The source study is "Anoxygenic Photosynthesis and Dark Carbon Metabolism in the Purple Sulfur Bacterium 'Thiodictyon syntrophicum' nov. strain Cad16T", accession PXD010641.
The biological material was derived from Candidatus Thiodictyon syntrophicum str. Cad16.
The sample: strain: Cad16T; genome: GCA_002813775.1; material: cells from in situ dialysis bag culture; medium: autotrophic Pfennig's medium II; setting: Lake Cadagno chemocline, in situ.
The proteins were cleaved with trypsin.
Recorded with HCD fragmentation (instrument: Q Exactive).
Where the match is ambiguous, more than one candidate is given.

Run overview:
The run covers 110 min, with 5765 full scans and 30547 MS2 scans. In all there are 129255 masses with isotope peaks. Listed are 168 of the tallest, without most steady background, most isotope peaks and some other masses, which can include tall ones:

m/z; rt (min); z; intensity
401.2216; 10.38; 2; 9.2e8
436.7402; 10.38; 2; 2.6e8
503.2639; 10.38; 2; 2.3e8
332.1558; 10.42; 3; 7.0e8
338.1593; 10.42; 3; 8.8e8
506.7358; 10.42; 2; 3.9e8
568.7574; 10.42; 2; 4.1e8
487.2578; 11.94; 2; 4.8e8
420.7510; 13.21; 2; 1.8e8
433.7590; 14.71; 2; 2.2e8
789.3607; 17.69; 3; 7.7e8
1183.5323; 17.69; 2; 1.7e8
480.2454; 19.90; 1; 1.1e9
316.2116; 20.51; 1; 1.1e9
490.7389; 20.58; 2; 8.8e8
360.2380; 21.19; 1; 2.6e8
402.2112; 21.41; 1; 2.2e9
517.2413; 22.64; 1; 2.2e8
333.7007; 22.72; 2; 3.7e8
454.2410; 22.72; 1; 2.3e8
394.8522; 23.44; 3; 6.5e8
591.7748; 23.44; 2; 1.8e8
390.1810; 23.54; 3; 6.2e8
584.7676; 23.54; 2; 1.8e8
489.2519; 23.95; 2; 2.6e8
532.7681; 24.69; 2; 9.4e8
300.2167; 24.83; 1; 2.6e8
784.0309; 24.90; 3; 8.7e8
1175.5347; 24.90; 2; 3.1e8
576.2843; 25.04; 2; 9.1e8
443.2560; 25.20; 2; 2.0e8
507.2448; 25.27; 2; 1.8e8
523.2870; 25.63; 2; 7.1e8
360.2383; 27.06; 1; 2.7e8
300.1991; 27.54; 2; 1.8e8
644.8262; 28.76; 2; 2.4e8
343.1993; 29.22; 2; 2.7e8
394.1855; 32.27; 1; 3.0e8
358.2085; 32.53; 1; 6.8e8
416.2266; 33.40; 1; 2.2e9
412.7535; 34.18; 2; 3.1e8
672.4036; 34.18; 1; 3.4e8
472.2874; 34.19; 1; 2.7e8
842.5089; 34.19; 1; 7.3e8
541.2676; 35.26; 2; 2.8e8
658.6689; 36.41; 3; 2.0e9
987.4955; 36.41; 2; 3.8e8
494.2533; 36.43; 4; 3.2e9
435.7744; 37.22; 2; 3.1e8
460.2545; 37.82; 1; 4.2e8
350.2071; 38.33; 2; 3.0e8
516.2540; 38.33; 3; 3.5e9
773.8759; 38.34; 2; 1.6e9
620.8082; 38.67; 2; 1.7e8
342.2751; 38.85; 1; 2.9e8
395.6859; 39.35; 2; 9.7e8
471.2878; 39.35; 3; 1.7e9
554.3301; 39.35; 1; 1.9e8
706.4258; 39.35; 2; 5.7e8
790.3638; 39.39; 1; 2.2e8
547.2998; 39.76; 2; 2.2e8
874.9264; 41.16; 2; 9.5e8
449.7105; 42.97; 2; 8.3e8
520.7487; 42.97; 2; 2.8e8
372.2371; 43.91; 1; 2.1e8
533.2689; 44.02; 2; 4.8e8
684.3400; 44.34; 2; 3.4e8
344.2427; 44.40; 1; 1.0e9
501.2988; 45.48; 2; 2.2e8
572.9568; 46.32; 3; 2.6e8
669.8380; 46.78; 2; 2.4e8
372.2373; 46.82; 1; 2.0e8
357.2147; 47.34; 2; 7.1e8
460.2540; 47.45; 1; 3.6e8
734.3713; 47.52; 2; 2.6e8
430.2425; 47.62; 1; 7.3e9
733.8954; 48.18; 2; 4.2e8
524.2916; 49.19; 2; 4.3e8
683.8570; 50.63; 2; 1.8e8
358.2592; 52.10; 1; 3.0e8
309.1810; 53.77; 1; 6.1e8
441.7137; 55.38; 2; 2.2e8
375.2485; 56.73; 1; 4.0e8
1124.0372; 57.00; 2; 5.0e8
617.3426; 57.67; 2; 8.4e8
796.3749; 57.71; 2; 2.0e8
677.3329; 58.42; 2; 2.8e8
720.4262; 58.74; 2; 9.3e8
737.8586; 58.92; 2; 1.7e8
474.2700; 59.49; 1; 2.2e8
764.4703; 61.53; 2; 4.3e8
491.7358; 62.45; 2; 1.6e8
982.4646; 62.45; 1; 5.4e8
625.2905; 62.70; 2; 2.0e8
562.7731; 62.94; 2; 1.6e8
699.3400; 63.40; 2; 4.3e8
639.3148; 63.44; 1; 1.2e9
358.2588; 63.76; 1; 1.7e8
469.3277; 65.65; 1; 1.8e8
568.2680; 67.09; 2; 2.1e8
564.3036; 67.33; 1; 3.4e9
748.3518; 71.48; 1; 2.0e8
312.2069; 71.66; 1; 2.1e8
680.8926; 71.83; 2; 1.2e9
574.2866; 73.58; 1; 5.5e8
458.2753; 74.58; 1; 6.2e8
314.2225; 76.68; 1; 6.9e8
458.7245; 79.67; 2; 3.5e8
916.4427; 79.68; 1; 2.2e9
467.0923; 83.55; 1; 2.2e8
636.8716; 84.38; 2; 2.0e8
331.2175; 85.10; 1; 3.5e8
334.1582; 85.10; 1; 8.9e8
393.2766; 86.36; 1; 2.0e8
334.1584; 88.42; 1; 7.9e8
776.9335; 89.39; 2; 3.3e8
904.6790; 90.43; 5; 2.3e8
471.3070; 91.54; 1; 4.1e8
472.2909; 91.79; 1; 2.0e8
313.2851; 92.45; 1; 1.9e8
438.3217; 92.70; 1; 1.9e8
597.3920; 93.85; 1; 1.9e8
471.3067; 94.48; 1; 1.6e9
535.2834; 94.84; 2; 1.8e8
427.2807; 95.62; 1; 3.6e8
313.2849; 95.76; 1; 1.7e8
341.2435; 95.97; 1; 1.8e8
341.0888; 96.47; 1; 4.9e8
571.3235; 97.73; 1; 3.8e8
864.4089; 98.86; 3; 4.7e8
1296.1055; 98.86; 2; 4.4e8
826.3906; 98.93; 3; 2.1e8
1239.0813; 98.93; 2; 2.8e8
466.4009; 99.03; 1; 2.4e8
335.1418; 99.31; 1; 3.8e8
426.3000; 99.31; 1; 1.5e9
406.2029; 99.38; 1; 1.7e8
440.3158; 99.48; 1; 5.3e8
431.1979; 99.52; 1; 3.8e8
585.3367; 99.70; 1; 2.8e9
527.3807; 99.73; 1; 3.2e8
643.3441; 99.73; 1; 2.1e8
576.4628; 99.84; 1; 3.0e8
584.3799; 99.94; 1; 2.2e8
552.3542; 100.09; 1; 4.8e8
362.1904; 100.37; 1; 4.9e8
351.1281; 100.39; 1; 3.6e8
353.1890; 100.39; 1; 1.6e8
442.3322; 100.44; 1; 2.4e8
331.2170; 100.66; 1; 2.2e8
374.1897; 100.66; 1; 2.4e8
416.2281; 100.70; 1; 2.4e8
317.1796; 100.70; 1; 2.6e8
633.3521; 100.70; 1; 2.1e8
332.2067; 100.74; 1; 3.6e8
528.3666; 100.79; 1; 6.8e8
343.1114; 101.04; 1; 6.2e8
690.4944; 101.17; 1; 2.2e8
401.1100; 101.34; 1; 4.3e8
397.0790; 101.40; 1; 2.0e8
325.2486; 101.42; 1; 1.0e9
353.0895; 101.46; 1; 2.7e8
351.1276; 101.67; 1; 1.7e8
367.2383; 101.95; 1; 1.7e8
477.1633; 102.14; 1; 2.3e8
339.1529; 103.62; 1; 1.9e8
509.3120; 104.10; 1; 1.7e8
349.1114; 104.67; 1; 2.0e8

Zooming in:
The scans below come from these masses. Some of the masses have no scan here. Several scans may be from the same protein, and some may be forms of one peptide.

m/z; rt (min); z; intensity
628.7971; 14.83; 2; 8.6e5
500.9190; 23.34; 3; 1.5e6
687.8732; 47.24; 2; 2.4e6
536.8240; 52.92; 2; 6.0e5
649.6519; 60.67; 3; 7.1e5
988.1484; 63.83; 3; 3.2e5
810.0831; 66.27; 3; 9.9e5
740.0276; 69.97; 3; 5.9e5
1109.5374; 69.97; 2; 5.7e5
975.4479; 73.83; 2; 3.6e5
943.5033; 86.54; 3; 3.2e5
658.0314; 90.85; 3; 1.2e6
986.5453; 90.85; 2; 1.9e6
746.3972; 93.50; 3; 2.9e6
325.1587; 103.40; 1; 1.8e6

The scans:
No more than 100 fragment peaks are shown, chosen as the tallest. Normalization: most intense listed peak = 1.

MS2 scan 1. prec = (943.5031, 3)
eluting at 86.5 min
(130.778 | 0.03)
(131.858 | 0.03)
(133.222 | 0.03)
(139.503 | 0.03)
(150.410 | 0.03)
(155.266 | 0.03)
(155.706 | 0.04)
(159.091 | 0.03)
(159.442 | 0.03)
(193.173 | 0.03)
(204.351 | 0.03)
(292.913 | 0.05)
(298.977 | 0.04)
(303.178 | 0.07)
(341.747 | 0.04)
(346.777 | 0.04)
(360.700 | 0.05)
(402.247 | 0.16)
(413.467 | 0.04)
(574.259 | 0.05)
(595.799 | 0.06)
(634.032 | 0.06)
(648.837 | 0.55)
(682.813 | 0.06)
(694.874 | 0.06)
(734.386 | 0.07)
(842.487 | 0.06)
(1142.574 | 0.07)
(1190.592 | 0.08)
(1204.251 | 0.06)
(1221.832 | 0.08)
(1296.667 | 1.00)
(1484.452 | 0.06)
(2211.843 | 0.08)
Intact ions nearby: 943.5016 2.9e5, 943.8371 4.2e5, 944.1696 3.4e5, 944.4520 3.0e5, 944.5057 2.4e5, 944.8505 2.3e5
Explained peaks:
| m/z | ion |
|---|---|
| 303.178 | y3 |
| 402.247 | y4 |
| 842.487 | y8 |
| 1296.667 | y13 |
| 648.837 | y13++ |
Assignment: GEPEHISAVSISVLLPGGQDNLNVVAGR (tentative)
Source protein: Beta-lactamase-related domain-containing protein (THSYN_27055, A0A2K8UFB4, Candidatus Thiodictyon), if the peptide is right

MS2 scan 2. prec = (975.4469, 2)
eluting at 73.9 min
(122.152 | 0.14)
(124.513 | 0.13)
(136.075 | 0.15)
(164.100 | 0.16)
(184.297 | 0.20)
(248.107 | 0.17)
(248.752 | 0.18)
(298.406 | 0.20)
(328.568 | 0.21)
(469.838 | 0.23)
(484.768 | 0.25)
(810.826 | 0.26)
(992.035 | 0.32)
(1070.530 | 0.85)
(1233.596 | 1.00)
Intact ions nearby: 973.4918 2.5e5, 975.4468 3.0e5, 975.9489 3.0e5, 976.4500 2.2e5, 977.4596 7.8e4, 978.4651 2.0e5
Explained peaks:
| m/z | ion |
|---|---|
| 1070.530 | y9 |
| 1233.596 | y10 |
| 136.075 | imm(Y) |
Assignment: APM[Oxidation]GTGWYYQGETLGFR (tentative)
Source protein: Beta-lactamase-related domain-containing protein (THSYN_27055, A0A2K8UFB4, Candidatus Thiodictyon), if the peptide is right

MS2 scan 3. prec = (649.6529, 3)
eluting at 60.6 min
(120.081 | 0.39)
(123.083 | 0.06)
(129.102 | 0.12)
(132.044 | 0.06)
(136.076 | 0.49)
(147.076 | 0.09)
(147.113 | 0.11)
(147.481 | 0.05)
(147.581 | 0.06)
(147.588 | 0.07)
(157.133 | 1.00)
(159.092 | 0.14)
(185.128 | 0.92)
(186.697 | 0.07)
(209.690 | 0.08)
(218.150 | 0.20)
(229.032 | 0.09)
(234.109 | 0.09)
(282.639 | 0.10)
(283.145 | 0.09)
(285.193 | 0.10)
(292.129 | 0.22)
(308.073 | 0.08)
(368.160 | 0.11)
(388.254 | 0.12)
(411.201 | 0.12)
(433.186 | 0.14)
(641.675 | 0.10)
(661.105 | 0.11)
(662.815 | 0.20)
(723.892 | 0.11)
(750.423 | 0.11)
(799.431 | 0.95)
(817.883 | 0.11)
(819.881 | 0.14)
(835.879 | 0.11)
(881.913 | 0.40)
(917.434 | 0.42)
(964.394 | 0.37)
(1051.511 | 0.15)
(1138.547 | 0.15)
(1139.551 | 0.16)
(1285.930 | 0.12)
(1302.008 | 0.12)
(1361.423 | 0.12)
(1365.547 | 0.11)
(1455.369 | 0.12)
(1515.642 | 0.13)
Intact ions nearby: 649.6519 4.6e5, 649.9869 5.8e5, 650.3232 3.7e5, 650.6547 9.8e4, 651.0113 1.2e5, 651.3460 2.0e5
Explained peaks:
| m/z | ion |
|---|---|
| 147.113 | y1 |
| 218.150 | y2 |
| 388.254 | y4 |
| 799.431 | y8 |
| 1051.511 | y10 |
| 1138.547 | y11 |
| 662.815 | y12++ |
| 817.883 | y14++ |
| 881.913 | y16++ |
| 917.434 | y17++ |
| 185.128 | b2 |
| 129.102 | y1-H2O |
| 157.133 | a2 |
| 292.129 | internal AGY |
| 368.160 | internal GYF |
| 120.081 | imm(F) |
| 136.076 | imm(Y) |
| 159.092 | imm(W) |
| 1139.551 | y11 M+1 |
Assignment: LAAGYFWSHDPENAGLAK (firm)
Source protein: Beta-lactamase-related domain-containing protein (THSYN_27055, A0A2K8UFB4, Candidatus Thiodictyon)

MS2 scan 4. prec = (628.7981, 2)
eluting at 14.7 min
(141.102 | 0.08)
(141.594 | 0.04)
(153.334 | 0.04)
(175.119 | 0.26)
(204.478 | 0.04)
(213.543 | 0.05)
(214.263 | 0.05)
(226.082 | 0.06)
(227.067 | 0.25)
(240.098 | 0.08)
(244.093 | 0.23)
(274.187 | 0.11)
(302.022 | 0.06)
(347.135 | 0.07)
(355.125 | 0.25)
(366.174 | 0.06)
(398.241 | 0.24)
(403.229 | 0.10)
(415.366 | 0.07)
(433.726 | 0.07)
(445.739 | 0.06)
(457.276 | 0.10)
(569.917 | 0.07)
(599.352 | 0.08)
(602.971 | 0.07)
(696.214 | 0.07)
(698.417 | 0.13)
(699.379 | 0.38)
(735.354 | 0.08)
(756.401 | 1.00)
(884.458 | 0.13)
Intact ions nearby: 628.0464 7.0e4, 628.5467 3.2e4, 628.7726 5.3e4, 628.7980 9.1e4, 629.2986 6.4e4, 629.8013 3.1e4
Explained peaks:
| m/z | ion |
|---|---|
| 175.119 | y1 |
| 274.187 | y2 |
| 403.229 | y3 |
| 699.379 | y6 |
| 756.401 | y7 |
| 884.458 | y8 |
| 433.726 | y8-H2O++ |
| 227.067 | b2-H2O |
| 355.125 | b3-H2O |
| 244.093 | internal DQ |
Assignment: EDQQGPAQEVR (firm)
Source protein: Transport protein (THSYN_11000, A0A2K8U741, Candidatus Thiodictyon)

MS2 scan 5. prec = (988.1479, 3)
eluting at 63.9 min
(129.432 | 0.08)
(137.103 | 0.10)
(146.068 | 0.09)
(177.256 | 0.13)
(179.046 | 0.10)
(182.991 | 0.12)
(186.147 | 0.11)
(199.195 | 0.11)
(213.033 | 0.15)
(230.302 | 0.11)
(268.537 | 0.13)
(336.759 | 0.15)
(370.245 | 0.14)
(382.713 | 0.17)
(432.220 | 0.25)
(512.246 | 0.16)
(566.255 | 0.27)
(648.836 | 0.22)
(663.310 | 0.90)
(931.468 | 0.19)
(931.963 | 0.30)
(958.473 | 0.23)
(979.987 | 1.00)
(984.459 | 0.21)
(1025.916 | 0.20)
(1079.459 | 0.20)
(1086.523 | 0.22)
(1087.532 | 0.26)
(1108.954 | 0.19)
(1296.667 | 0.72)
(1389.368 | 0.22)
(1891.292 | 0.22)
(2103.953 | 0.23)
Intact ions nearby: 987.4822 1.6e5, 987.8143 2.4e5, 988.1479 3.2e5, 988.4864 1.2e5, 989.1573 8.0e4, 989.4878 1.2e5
Explained peaks:
| m/z | ion |
|---|---|
| 432.220 | y4 |
| 958.473 | y10 |
| 1086.523 | y12 |
| 1296.667 | y14 |
| 648.836 | y14++ |
| 931.468 | y20++ |
| 979.987 | y21++ |
| 512.246 | b6-H2O |
| 984.459 | b11-H2O |
| 566.255 | internal PPAGQD |
| 931.963 | y20++ M+1 |
| 1087.532 | y12 M+1 |
Assignment: TATANAGPGFNPPPAGQDPLGAQNGGGLGEAR at M+2 (tentative)
Source protein: Transport protein (THSYN_11000, A0A2K8U741, Candidatus Thiodictyon), if the peptide is right

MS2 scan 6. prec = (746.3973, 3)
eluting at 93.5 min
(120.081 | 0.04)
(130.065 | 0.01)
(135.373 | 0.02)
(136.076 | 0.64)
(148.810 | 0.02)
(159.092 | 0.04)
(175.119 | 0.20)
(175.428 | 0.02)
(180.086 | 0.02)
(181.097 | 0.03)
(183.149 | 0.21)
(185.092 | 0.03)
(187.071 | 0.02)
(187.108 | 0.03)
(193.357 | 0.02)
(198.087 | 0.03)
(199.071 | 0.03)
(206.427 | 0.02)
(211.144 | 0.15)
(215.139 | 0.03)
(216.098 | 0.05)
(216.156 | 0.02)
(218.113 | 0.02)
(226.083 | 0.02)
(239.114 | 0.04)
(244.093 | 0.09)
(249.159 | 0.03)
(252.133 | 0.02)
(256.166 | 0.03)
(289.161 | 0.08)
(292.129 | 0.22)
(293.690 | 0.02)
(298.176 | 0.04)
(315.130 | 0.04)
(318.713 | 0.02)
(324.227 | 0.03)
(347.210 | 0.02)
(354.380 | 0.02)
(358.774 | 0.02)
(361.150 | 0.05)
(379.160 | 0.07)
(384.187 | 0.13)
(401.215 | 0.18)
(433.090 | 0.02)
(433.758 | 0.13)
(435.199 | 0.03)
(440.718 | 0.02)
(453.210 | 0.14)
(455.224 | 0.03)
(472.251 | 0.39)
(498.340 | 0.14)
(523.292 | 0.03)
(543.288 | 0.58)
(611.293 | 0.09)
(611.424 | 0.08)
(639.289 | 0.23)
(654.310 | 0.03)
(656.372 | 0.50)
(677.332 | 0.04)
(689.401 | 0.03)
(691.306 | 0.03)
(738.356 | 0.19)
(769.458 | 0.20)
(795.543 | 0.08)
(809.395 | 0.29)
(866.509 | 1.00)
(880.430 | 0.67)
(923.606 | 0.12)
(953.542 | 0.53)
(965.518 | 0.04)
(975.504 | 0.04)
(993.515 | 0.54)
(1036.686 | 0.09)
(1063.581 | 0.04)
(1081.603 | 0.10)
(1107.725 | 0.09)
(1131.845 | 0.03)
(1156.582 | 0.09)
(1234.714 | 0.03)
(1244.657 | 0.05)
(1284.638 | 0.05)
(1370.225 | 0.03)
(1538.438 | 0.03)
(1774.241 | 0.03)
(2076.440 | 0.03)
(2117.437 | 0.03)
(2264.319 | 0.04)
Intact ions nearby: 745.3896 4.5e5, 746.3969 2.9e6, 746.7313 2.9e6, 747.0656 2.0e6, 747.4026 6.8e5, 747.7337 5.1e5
Explained peaks:
| m/z | ion |
|---|---|
| 175.119 | y1 |
| 401.215 | y3 |
| 472.251 | y4 |
| 543.288 | y5 |
| 656.372 | y6 |
| 769.458 | y7 |
| 866.509 | y8 |
| 433.758 | y8++ |
| 953.542 | y9 |
| 1081.603 | y10 |
| 1244.657 | y11 |
| 453.210 | b4 |
| 639.289 | b5 |
| 738.356 | b6 |
| 809.395 | b7 |
| 880.430 | b8 |
| 440.718 | b8++ |
| 993.515 | b9 |
| 1156.582 | b10 |
| 1284.638 | b11 |
| 384.187 | y3-NH3 |
| 455.224 | y4-NH3 |
| 1063.581 | y10-H2O |
| 435.199 | b4-H2O |
| 975.504 | b9-H2O |
| 677.332 | b12-H2O++ |
| 187.108 | a2 |
| 611.293 | a5 |
| 965.518 | a9 |
| 183.149 | internal PL-CO |
| 185.092 | internal SP |
| 198.087 | internal QS-H2O |
| 211.144 | internal PL |
| 216.098 | internal QS |
| 239.114 | internal TH |
| 256.166 | internal AAL |
| 292.129 | internal YQ |
| 298.176 | internal SPL |
| 324.227 | internal PLL |
| 361.150 | internal YQS-H2O |
| 379.160 | internal YQS |
| 136.076 | imm(Y) |
| 159.092 | imm(W) |
Assignment: DVTHWVAALYQSPLLAAPER (firm)
Source protein: Beta-lactamase-related domain-containing protein (THSYN_27055, A0A2K8UFB4, Candidatus Thiodictyon)

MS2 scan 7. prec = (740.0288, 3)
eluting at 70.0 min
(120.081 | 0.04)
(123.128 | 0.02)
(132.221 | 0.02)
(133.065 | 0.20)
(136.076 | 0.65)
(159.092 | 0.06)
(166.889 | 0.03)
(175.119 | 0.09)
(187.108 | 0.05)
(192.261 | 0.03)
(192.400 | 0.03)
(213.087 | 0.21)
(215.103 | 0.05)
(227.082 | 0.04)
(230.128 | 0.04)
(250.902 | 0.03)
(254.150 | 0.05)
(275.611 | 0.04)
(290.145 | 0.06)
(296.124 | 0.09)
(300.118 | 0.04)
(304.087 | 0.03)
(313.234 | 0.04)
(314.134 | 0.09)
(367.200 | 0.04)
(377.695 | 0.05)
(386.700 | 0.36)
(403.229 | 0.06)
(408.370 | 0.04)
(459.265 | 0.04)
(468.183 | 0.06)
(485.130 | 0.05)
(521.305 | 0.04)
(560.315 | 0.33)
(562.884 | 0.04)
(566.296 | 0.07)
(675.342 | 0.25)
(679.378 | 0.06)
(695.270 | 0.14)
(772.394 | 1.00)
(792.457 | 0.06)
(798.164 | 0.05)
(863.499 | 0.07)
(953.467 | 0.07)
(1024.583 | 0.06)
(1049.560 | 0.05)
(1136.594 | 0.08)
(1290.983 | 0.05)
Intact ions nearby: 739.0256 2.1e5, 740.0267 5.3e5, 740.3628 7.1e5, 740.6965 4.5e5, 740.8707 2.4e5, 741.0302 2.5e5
Explained peaks:
| m/z | ion |
|---|---|
| 175.119 | y1 |
| 459.265 | y4 |
| 560.315 | y5 |
| 675.342 | y6 |
| 772.394 | y7 |
| 386.700 | y7++ |
| 377.695 | y7-H2O++ |
| 213.087 | internal PD |
| 296.124 | internal PDT-H2O |
| 300.118 | internal SPD |
| 314.134 | internal PDT |
| 136.076 | imm(Y) |
Assignment: LGLTATYYSPDTYPDTVNAR (good)
Source protein: Beta-lactamase-related domain-containing protein (THSYN_27055, A0A2K8UFB4, Candidatus Thiodictyon)

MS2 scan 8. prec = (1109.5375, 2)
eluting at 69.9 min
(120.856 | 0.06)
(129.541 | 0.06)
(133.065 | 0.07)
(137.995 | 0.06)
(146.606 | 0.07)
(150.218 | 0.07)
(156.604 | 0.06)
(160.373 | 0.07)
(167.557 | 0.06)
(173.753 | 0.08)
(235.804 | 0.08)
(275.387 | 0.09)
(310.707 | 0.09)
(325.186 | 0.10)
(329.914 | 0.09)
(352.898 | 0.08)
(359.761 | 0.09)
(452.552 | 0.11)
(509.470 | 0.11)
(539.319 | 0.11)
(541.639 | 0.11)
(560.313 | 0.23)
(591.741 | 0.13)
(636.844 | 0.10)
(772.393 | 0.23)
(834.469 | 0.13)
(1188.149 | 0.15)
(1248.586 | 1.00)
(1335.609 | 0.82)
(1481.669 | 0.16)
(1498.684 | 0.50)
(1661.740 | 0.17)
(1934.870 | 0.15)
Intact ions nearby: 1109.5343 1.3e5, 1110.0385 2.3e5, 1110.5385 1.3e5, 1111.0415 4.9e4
Explained peaks:
| m/z | ion |
|---|---|
| 560.313 | y5 |
| 772.393 | y7 |
| 1248.586 | y11 |
| 1335.609 | y12 |
| 1498.684 | y13 |
| 1661.740 | y14 |
| 1934.870 | y17 |
| 539.319 | b6-H2O |
Assignment: LGLTATYYSPDTYPDTVNAR (good)
Source protein: Beta-lactamase-related domain-containing protein (THSYN_27055, A0A2K8UFB4, Candidatus Thiodictyon)

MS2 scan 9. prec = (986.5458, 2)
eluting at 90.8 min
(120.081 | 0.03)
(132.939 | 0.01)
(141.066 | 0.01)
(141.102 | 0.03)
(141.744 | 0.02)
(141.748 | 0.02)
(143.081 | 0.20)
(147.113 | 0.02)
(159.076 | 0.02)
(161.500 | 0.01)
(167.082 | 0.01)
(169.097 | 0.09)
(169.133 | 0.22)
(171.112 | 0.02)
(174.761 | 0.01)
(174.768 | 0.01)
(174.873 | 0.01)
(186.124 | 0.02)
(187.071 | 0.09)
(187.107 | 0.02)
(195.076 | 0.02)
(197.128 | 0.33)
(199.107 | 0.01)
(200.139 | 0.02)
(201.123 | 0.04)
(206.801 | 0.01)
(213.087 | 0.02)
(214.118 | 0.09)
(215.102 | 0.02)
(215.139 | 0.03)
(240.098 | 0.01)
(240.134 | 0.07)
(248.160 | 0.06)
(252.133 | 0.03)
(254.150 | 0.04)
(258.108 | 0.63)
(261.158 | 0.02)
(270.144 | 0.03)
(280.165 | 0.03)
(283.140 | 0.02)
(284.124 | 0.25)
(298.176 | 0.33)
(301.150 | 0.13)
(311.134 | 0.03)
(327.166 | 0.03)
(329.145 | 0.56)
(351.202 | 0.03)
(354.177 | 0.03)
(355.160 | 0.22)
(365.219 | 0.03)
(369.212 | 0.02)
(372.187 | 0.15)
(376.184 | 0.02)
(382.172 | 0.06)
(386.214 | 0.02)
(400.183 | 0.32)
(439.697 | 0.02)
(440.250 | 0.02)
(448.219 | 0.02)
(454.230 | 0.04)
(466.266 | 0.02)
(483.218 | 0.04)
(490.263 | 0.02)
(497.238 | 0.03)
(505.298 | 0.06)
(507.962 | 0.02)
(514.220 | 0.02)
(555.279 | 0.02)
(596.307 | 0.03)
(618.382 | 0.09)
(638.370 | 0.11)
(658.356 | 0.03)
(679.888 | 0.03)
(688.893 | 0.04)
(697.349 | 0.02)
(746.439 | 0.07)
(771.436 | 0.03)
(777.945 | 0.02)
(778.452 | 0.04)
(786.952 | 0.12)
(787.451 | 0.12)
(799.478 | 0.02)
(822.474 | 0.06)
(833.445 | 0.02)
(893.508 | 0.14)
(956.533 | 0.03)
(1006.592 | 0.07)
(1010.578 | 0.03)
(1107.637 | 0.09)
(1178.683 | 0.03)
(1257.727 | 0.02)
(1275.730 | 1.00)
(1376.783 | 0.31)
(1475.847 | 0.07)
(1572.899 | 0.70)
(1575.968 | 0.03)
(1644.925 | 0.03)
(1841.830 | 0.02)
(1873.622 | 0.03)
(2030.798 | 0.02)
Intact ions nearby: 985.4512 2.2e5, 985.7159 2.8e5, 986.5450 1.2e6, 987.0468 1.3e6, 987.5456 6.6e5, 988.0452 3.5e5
Explained peaks:
| m/z | ion |
|---|---|
| 147.113 | y1 |
| 248.160 | y2 |
| 505.298 | y5 |
| 618.382 | y6 |
| 746.439 | y7 |
| 893.508 | y8 |
| 1006.592 | y9 |
| 1107.637 | y10 |
| 1178.683 | y11 |
| 1275.730 | y12 |
| 638.370 | y12++ |
| 1376.783 | y13 |
| 688.893 | y13++ |
| 1475.847 | y14 |
| 1572.899 | y15 |
| 786.952 | y15++ |
| 822.474 | y16++ |
| 143.081 | b2 |
| 258.108 | b3 |
| 329.145 | b4 |
| 400.183 | b5 |
| 497.238 | b6 |
| 596.307 | b7 |
| 697.349 | b8 |
| 1257.727 | y12-H2O |
| 679.888 | y13-H2O++ |
| 777.945 | y15-H2O++ |
| 240.098 | b3-H2O |
| 311.134 | b4-H2O |
| 382.172 | b5-H2O |
| 301.150 | a4 |
| 372.187 | a5 |
| 141.102 | internal AP-CO |
| 159.076 | internal AD-CO |
| 169.097 | internal AP |
| 169.133 | internal PV-CO |
| 171.112 | internal IG |
| 187.071 | internal AD |
| 197.128 | internal PV |
| 199.107 | internal TP |
| 201.123 | internal VT |
| 215.139 | internal TL |
| 240.134 | internal AAP |
| 252.133 | internal TPA-H2O |
| 261.158 | internal LF |
| 270.144 | internal TPA |
| 280.165 | internal PVT-H2O |
| 298.176 | internal PVT |
| 355.160 | internal DAAP |
| 369.212 | internal APVT |
| 466.266 | internal PVTPA |
| 490.263 | internal TLFQ |
| 658.356 | internal PATLFQ |
| 120.081 | imm(F) |
| 778.452 | y15-H2O++ M+1 |
| 787.451 | y15++ M+1 |
Assignment: AADAAPVTPATLFQIGSITK (firm)
Source protein: Beta-lactamase-related domain-containing protein (THSYN_27055, A0A2K8UFB4, Candidatus Thiodictyon)

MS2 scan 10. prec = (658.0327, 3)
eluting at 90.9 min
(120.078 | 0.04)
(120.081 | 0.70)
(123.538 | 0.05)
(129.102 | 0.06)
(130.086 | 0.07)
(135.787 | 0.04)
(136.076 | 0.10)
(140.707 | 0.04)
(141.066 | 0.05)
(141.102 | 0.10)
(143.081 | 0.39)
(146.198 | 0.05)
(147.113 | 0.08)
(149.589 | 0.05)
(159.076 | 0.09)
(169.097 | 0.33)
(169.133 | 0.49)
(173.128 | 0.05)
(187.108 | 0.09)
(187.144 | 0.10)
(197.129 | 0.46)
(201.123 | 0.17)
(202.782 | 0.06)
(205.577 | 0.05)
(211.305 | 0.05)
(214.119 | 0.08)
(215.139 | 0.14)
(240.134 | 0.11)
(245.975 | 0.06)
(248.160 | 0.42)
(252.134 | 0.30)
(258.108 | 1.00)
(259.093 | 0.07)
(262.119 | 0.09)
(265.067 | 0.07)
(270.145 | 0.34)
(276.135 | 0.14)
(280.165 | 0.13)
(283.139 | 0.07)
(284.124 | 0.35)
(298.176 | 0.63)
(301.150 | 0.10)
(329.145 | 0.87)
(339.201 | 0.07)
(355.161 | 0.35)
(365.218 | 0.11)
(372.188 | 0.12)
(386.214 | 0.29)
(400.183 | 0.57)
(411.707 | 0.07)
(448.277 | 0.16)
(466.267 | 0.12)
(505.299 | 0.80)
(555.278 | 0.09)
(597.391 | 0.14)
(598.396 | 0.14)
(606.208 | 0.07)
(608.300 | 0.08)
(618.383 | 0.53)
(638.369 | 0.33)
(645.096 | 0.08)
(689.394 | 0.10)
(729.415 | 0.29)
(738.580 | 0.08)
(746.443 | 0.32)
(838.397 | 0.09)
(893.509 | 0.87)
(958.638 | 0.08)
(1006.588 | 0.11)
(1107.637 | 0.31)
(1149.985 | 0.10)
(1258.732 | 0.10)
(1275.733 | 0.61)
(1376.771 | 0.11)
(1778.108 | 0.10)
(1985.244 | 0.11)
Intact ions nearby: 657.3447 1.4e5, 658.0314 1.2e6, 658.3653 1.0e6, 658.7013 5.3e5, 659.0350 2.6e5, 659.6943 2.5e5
Same neutral mass as scan 9, in a different charge state and at about the same time. Recurring here: that scan's y6, y7, y8, y9, y10, y12, y12++ and y13.
Explained peaks:
| m/z | ion |
|---|---|
| 147.113 | y1 |
| 248.160 | y2 |
| 448.277 | y4 |
| 505.299 | y5 |
| 618.383 | y6 |
| 746.443 | y7 |
| 893.509 | y8 |
| 1006.588 | y9 |
| 1107.637 | y10 |
| 1275.733 | y12 |
| 638.369 | y12++ |
| 1376.771 | y13 |
| 143.081 | b2 |
| 258.108 | b3 |
| 329.145 | b4 |
| 400.183 | b5 |
| 129.102 | y1-H2O |
| 130.086 | y1-NH3 |
| 729.415 | y7-NH3 |
| 301.150 | a4 |
| 372.188 | a5 |
| 141.102 | internal AP-CO |
| 169.097 | internal AP |
| 169.133 | internal PV-CO |
| 173.128 | internal VT-CO |
| 187.144 | internal TL-CO |
| 197.129 | internal PV |
| 201.123 | internal VT |
| 215.139 | internal TL |
| 240.134 | internal AAP |
| 252.134 | internal TPA-H2O |
| 270.145 | internal TPA |
| 276.135 | internal FQ |
| 280.165 | internal PVT-H2O |
| 298.176 | internal PVT |
| 339.201 | internal AAPV |
| 355.161 | internal DAAP |
| 466.267 | internal PVTPA |
| 120.081 | imm(F) |
Assignment: AADAAPVTPATLFQIGSITK (firm)
Source protein: Beta-lactamase-related domain-containing protein (THSYN_27055, A0A2K8UFB4, Candidatus Thiodictyon)

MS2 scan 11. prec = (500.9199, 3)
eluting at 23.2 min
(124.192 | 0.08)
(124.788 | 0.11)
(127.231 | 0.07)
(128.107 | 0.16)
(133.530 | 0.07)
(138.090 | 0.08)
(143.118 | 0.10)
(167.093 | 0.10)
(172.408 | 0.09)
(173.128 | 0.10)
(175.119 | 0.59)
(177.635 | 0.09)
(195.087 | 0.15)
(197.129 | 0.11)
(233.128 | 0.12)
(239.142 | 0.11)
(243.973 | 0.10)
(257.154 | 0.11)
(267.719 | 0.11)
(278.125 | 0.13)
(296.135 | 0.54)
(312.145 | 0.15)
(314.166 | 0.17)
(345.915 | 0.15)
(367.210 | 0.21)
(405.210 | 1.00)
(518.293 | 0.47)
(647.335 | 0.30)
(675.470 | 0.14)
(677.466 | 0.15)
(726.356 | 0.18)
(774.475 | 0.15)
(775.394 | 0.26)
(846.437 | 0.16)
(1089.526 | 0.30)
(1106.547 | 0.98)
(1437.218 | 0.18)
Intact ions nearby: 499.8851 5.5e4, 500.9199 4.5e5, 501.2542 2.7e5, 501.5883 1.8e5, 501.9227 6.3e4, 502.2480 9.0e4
Explained peaks:
| m/z | ion |
|---|---|
| 175.119 | y1 |
| 405.210 | y3 |
| 518.293 | y4 |
| 647.335 | y5 |
| 775.394 | y6 |
| 846.437 | y7 |
| 1106.547 | y9 |
| 726.356 | b7 |
| 1089.526 | y9-NH3 |
| 173.128 | a2 |
| 167.093 | internal GH-CO |
| 195.087 | internal GH |
| 278.125 | internal TGH-H2O |
| 296.135 | internal TGH |
Assignment: VTGHPYAQEITER (firm)
Source protein: Beta-lactamase-related domain-containing protein (THSYN_27055, A0A2K8UFB4, Candidatus Thiodictyon)

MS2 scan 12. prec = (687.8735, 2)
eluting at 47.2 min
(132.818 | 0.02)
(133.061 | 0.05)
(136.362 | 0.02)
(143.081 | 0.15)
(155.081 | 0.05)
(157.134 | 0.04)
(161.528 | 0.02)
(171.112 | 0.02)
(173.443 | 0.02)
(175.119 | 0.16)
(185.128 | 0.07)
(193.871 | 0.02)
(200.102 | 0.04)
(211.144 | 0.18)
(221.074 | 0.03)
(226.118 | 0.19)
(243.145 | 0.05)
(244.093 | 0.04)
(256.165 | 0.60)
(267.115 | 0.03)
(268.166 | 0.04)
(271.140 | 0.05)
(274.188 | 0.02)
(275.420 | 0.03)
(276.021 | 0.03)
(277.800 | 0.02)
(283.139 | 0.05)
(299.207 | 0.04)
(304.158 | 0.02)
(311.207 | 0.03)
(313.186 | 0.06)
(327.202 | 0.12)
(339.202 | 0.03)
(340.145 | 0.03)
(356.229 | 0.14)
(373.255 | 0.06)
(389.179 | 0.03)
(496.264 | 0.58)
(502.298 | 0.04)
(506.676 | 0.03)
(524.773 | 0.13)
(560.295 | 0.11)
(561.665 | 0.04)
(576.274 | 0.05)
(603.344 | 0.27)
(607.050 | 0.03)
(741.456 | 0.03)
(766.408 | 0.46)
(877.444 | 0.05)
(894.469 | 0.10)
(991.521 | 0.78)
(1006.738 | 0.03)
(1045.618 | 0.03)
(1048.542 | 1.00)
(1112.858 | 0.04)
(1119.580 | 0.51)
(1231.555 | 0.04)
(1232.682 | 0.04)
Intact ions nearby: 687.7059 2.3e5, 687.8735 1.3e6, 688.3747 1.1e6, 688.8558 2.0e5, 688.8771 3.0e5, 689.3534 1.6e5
Explained peaks:
| m/z | ion |
|---|---|
| 175.119 | y1 |
| 274.188 | y2 |
| 373.255 | y3 |
| 502.298 | y4 |
| 603.344 | y5 |
| 766.408 | y6 |
| 894.469 | y7 |
| 991.521 | y8 |
| 496.264 | y8++ |
| 1048.542 | y9 |
| 524.773 | y9++ |
| 1119.580 | y10 |
| 560.295 | y10++ |
| 143.081 | b2 |
| 256.165 | b3 |
| 327.202 | b4 |
| 356.229 | y3-NH3 |
| 877.444 | y7-NH3 |
| 299.207 | a4 |
| 155.081 | internal GP |
| 157.134 | internal AL-CO |
| 185.128 | internal AL |
| 226.118 | internal PQ |
| 283.139 | internal GPQ |
| 313.186 | internal ALAG |
| 339.202 | internal LAGP |
| 389.179 | internal PQY |
Assignment: AALAGPQYTEVVR (firm)
Source protein: Transport protein (THSYN_11000, A0A2K8U741, Candidatus Thiodictyon)

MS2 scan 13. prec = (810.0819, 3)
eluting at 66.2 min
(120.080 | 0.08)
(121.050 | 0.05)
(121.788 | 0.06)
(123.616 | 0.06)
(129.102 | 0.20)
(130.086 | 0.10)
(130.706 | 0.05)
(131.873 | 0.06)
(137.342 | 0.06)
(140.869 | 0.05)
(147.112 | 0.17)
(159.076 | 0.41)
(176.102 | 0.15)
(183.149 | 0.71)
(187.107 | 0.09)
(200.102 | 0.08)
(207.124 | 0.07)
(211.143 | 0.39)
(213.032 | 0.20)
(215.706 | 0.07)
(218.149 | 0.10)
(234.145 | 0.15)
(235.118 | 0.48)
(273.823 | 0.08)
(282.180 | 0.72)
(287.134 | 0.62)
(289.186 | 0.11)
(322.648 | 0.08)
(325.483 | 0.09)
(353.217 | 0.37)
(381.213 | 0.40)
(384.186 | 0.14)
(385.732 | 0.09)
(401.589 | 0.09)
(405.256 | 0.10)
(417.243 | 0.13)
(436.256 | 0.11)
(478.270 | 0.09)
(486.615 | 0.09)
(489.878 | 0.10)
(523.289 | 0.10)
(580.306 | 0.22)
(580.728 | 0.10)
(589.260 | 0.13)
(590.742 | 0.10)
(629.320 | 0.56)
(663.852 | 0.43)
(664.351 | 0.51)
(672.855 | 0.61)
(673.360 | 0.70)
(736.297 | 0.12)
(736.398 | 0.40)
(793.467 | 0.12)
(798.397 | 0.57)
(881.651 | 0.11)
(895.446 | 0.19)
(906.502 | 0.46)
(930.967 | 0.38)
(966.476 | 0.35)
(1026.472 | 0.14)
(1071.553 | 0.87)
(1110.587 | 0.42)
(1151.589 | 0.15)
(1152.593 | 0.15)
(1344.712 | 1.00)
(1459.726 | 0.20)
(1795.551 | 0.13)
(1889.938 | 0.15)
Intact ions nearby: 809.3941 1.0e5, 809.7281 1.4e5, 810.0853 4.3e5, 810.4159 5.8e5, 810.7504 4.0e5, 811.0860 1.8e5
Explained peaks:
| m/z | ion |
|---|---|
| 147.112 | y1 |
| 234.145 | y2 |
| 381.213 | y3 |
| 580.306 | y5 |
| 736.398 | y7 |
| 906.502 | y9 |
| 1110.587 | y11 |
| 1344.712 | y13 |
| 672.855 | y13++ |
| 1459.726 | y14 |
| 895.446 | y18++ |
| 930.967 | y19++ |
| 966.476 | y20++ |
| 1071.553 | y22++ |
| 159.076 | b2 |
| 287.134 | b3 |
| 384.186 | b4 |
| 129.102 | y1-H2O |
| 130.086 | y1-NH3 |
| 663.852 | y13-H2O++ |
| 664.351 | y13-NH3++ |
| 183.149 | internal PI-CO |
| 200.102 | internal AQ |
| 207.124 | internal PH-CO |
| 211.143 | internal PI |
| 235.118 | internal PH |
| 282.180 | internal PIA |
| 353.217 | internal PIAA |
| 120.080 | imm(F) |
| 673.360 | y13++ M+1 |
Assignment: TGQPIAATSAADPHGFGLGVAQFSK (firm)
Source protein: Beta-lactamase-related domain-containing protein (THSYN_27055, A0A2K8UFB4, Candidatus Thiodictyon)

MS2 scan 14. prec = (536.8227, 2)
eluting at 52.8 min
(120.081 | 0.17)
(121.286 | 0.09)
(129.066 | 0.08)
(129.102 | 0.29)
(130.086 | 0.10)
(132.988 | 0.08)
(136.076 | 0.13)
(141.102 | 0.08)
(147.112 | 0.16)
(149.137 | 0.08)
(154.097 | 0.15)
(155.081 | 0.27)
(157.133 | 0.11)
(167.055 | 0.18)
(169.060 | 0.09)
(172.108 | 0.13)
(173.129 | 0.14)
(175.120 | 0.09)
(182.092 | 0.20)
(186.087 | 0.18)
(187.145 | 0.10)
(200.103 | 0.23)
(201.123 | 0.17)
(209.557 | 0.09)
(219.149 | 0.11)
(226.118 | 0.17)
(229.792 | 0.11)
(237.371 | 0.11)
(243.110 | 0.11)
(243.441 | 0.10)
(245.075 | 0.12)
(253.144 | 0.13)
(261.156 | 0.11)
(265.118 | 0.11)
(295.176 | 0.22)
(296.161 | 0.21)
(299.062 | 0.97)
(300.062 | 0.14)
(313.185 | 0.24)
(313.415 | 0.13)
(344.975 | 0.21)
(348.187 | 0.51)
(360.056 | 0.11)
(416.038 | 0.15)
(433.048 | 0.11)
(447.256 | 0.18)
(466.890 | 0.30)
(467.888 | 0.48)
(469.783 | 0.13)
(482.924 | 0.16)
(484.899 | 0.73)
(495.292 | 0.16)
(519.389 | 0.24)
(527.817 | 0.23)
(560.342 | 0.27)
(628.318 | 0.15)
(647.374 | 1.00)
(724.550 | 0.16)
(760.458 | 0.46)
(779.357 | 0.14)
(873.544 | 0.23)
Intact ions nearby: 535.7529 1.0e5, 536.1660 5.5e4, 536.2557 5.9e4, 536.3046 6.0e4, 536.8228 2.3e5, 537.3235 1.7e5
Explained peaks:
| m/z | ion |
|---|---|
| 147.112 | y1 |
| 261.156 | y2 |
| 348.187 | y3 |
| 447.256 | y4 |
| 560.342 | y5 |
| 647.374 | y6 |
| 760.458 | y7 |
| 873.544 | y8 |
| 200.103 | b2 |
| 313.185 | b3 |
| 129.102 | y1-H2O |
| 130.086 | y1-NH3 |
| 182.092 | b2-H2O |
| 295.176 | b3-H2O |
| 296.161 | b3-NH3 |
| 495.292 | b5-H2O |
| 172.108 | a2 |
| 527.817 | precursor-H2O++ |
Assignment: QALLSIVSNK (firm)
Source protein: Beta-lactamase-related domain-containing protein (THSYN_27055, A0A2K8UFB4, Candidatus Thiodictyon)

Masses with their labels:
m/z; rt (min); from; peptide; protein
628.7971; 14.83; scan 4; EDQQGPAQEVR; Transport protein (A0A2K8U741)
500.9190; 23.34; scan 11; VTGHPYAQEITER; Beta-lactamase-related domain-containing protein (A0A2K8UFB4)
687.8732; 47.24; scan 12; AALAGPQYTEVVR; Transport protein (A0A2K8U741)
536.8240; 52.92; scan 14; QALLSIVSNK; Beta-lactamase-related domain-containing protein (A0A2K8UFB4)
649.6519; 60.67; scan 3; LAAGYFWSHDPENAGLAK; Beta-lactamase-related domain-containing protein (A0A2K8UFB4)
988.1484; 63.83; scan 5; TATANAGPGFNPPPAGQDPLGAQNGGGLGEAR at M+2 (uncertain); Transport protein (A0A2K8U741), if the peptide is right
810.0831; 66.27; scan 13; TGQPIAATSAADPHGFGLGVAQFSK; Beta-lactamase-related domain-containing protein (A0A2K8UFB4)
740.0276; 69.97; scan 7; LGLTATYYSPDTYPDTVNAR; Beta-lactamase-related domain-containing protein (A0A2K8UFB4)
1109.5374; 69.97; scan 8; LGLTATYYSPDTYPDTVNAR; Beta-lactamase-related domain-containing protein (A0A2K8UFB4)
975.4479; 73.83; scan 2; APM[Oxidation]GTGWYYQGETLGFR (uncertain); Beta-lactamase-related domain-containing protein (A0A2K8UFB4), if the peptide is right
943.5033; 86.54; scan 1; GEPEHISAVSISVLLPGGQDNLNVVAGR (uncertain); Beta-lactamase-related domain-containing protein (A0A2K8UFB4), if the peptide is right
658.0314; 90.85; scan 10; AADAAPVTPATLFQIGSITK; Beta-lactamase-related domain-containing protein (A0A2K8UFB4)
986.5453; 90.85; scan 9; AADAAPVTPATLFQIGSITK; Beta-lactamase-related domain-containing protein (A0A2K8UFB4)
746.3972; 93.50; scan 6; DVTHWVAALYQSPLLAAPER; Beta-lactamase-related domain-containing protein (A0A2K8UFB4)
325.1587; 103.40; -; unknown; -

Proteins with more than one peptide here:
- Scans 3, 6, 7, 8, 9, 10, 11, 13 and 14: 7 peptides of Beta-lactamase-related domain-containing protein (THSYN_27055, A0A2K8UFB4, Candidatus Thiodictyon). These scans cover residues 77-96, 205-217, 223-260 and 286-340 of its 400 residues. Scans 1 and 2 may belong here too.
- Scans 4 and 12: 2 peptides of Transport protein (THSYN_11000, A0A2K8U741, Candidatus Thiodictyon). These scans cover residues 226-238 and 265-275 of its 299 residues. Scan 5 may belong here too.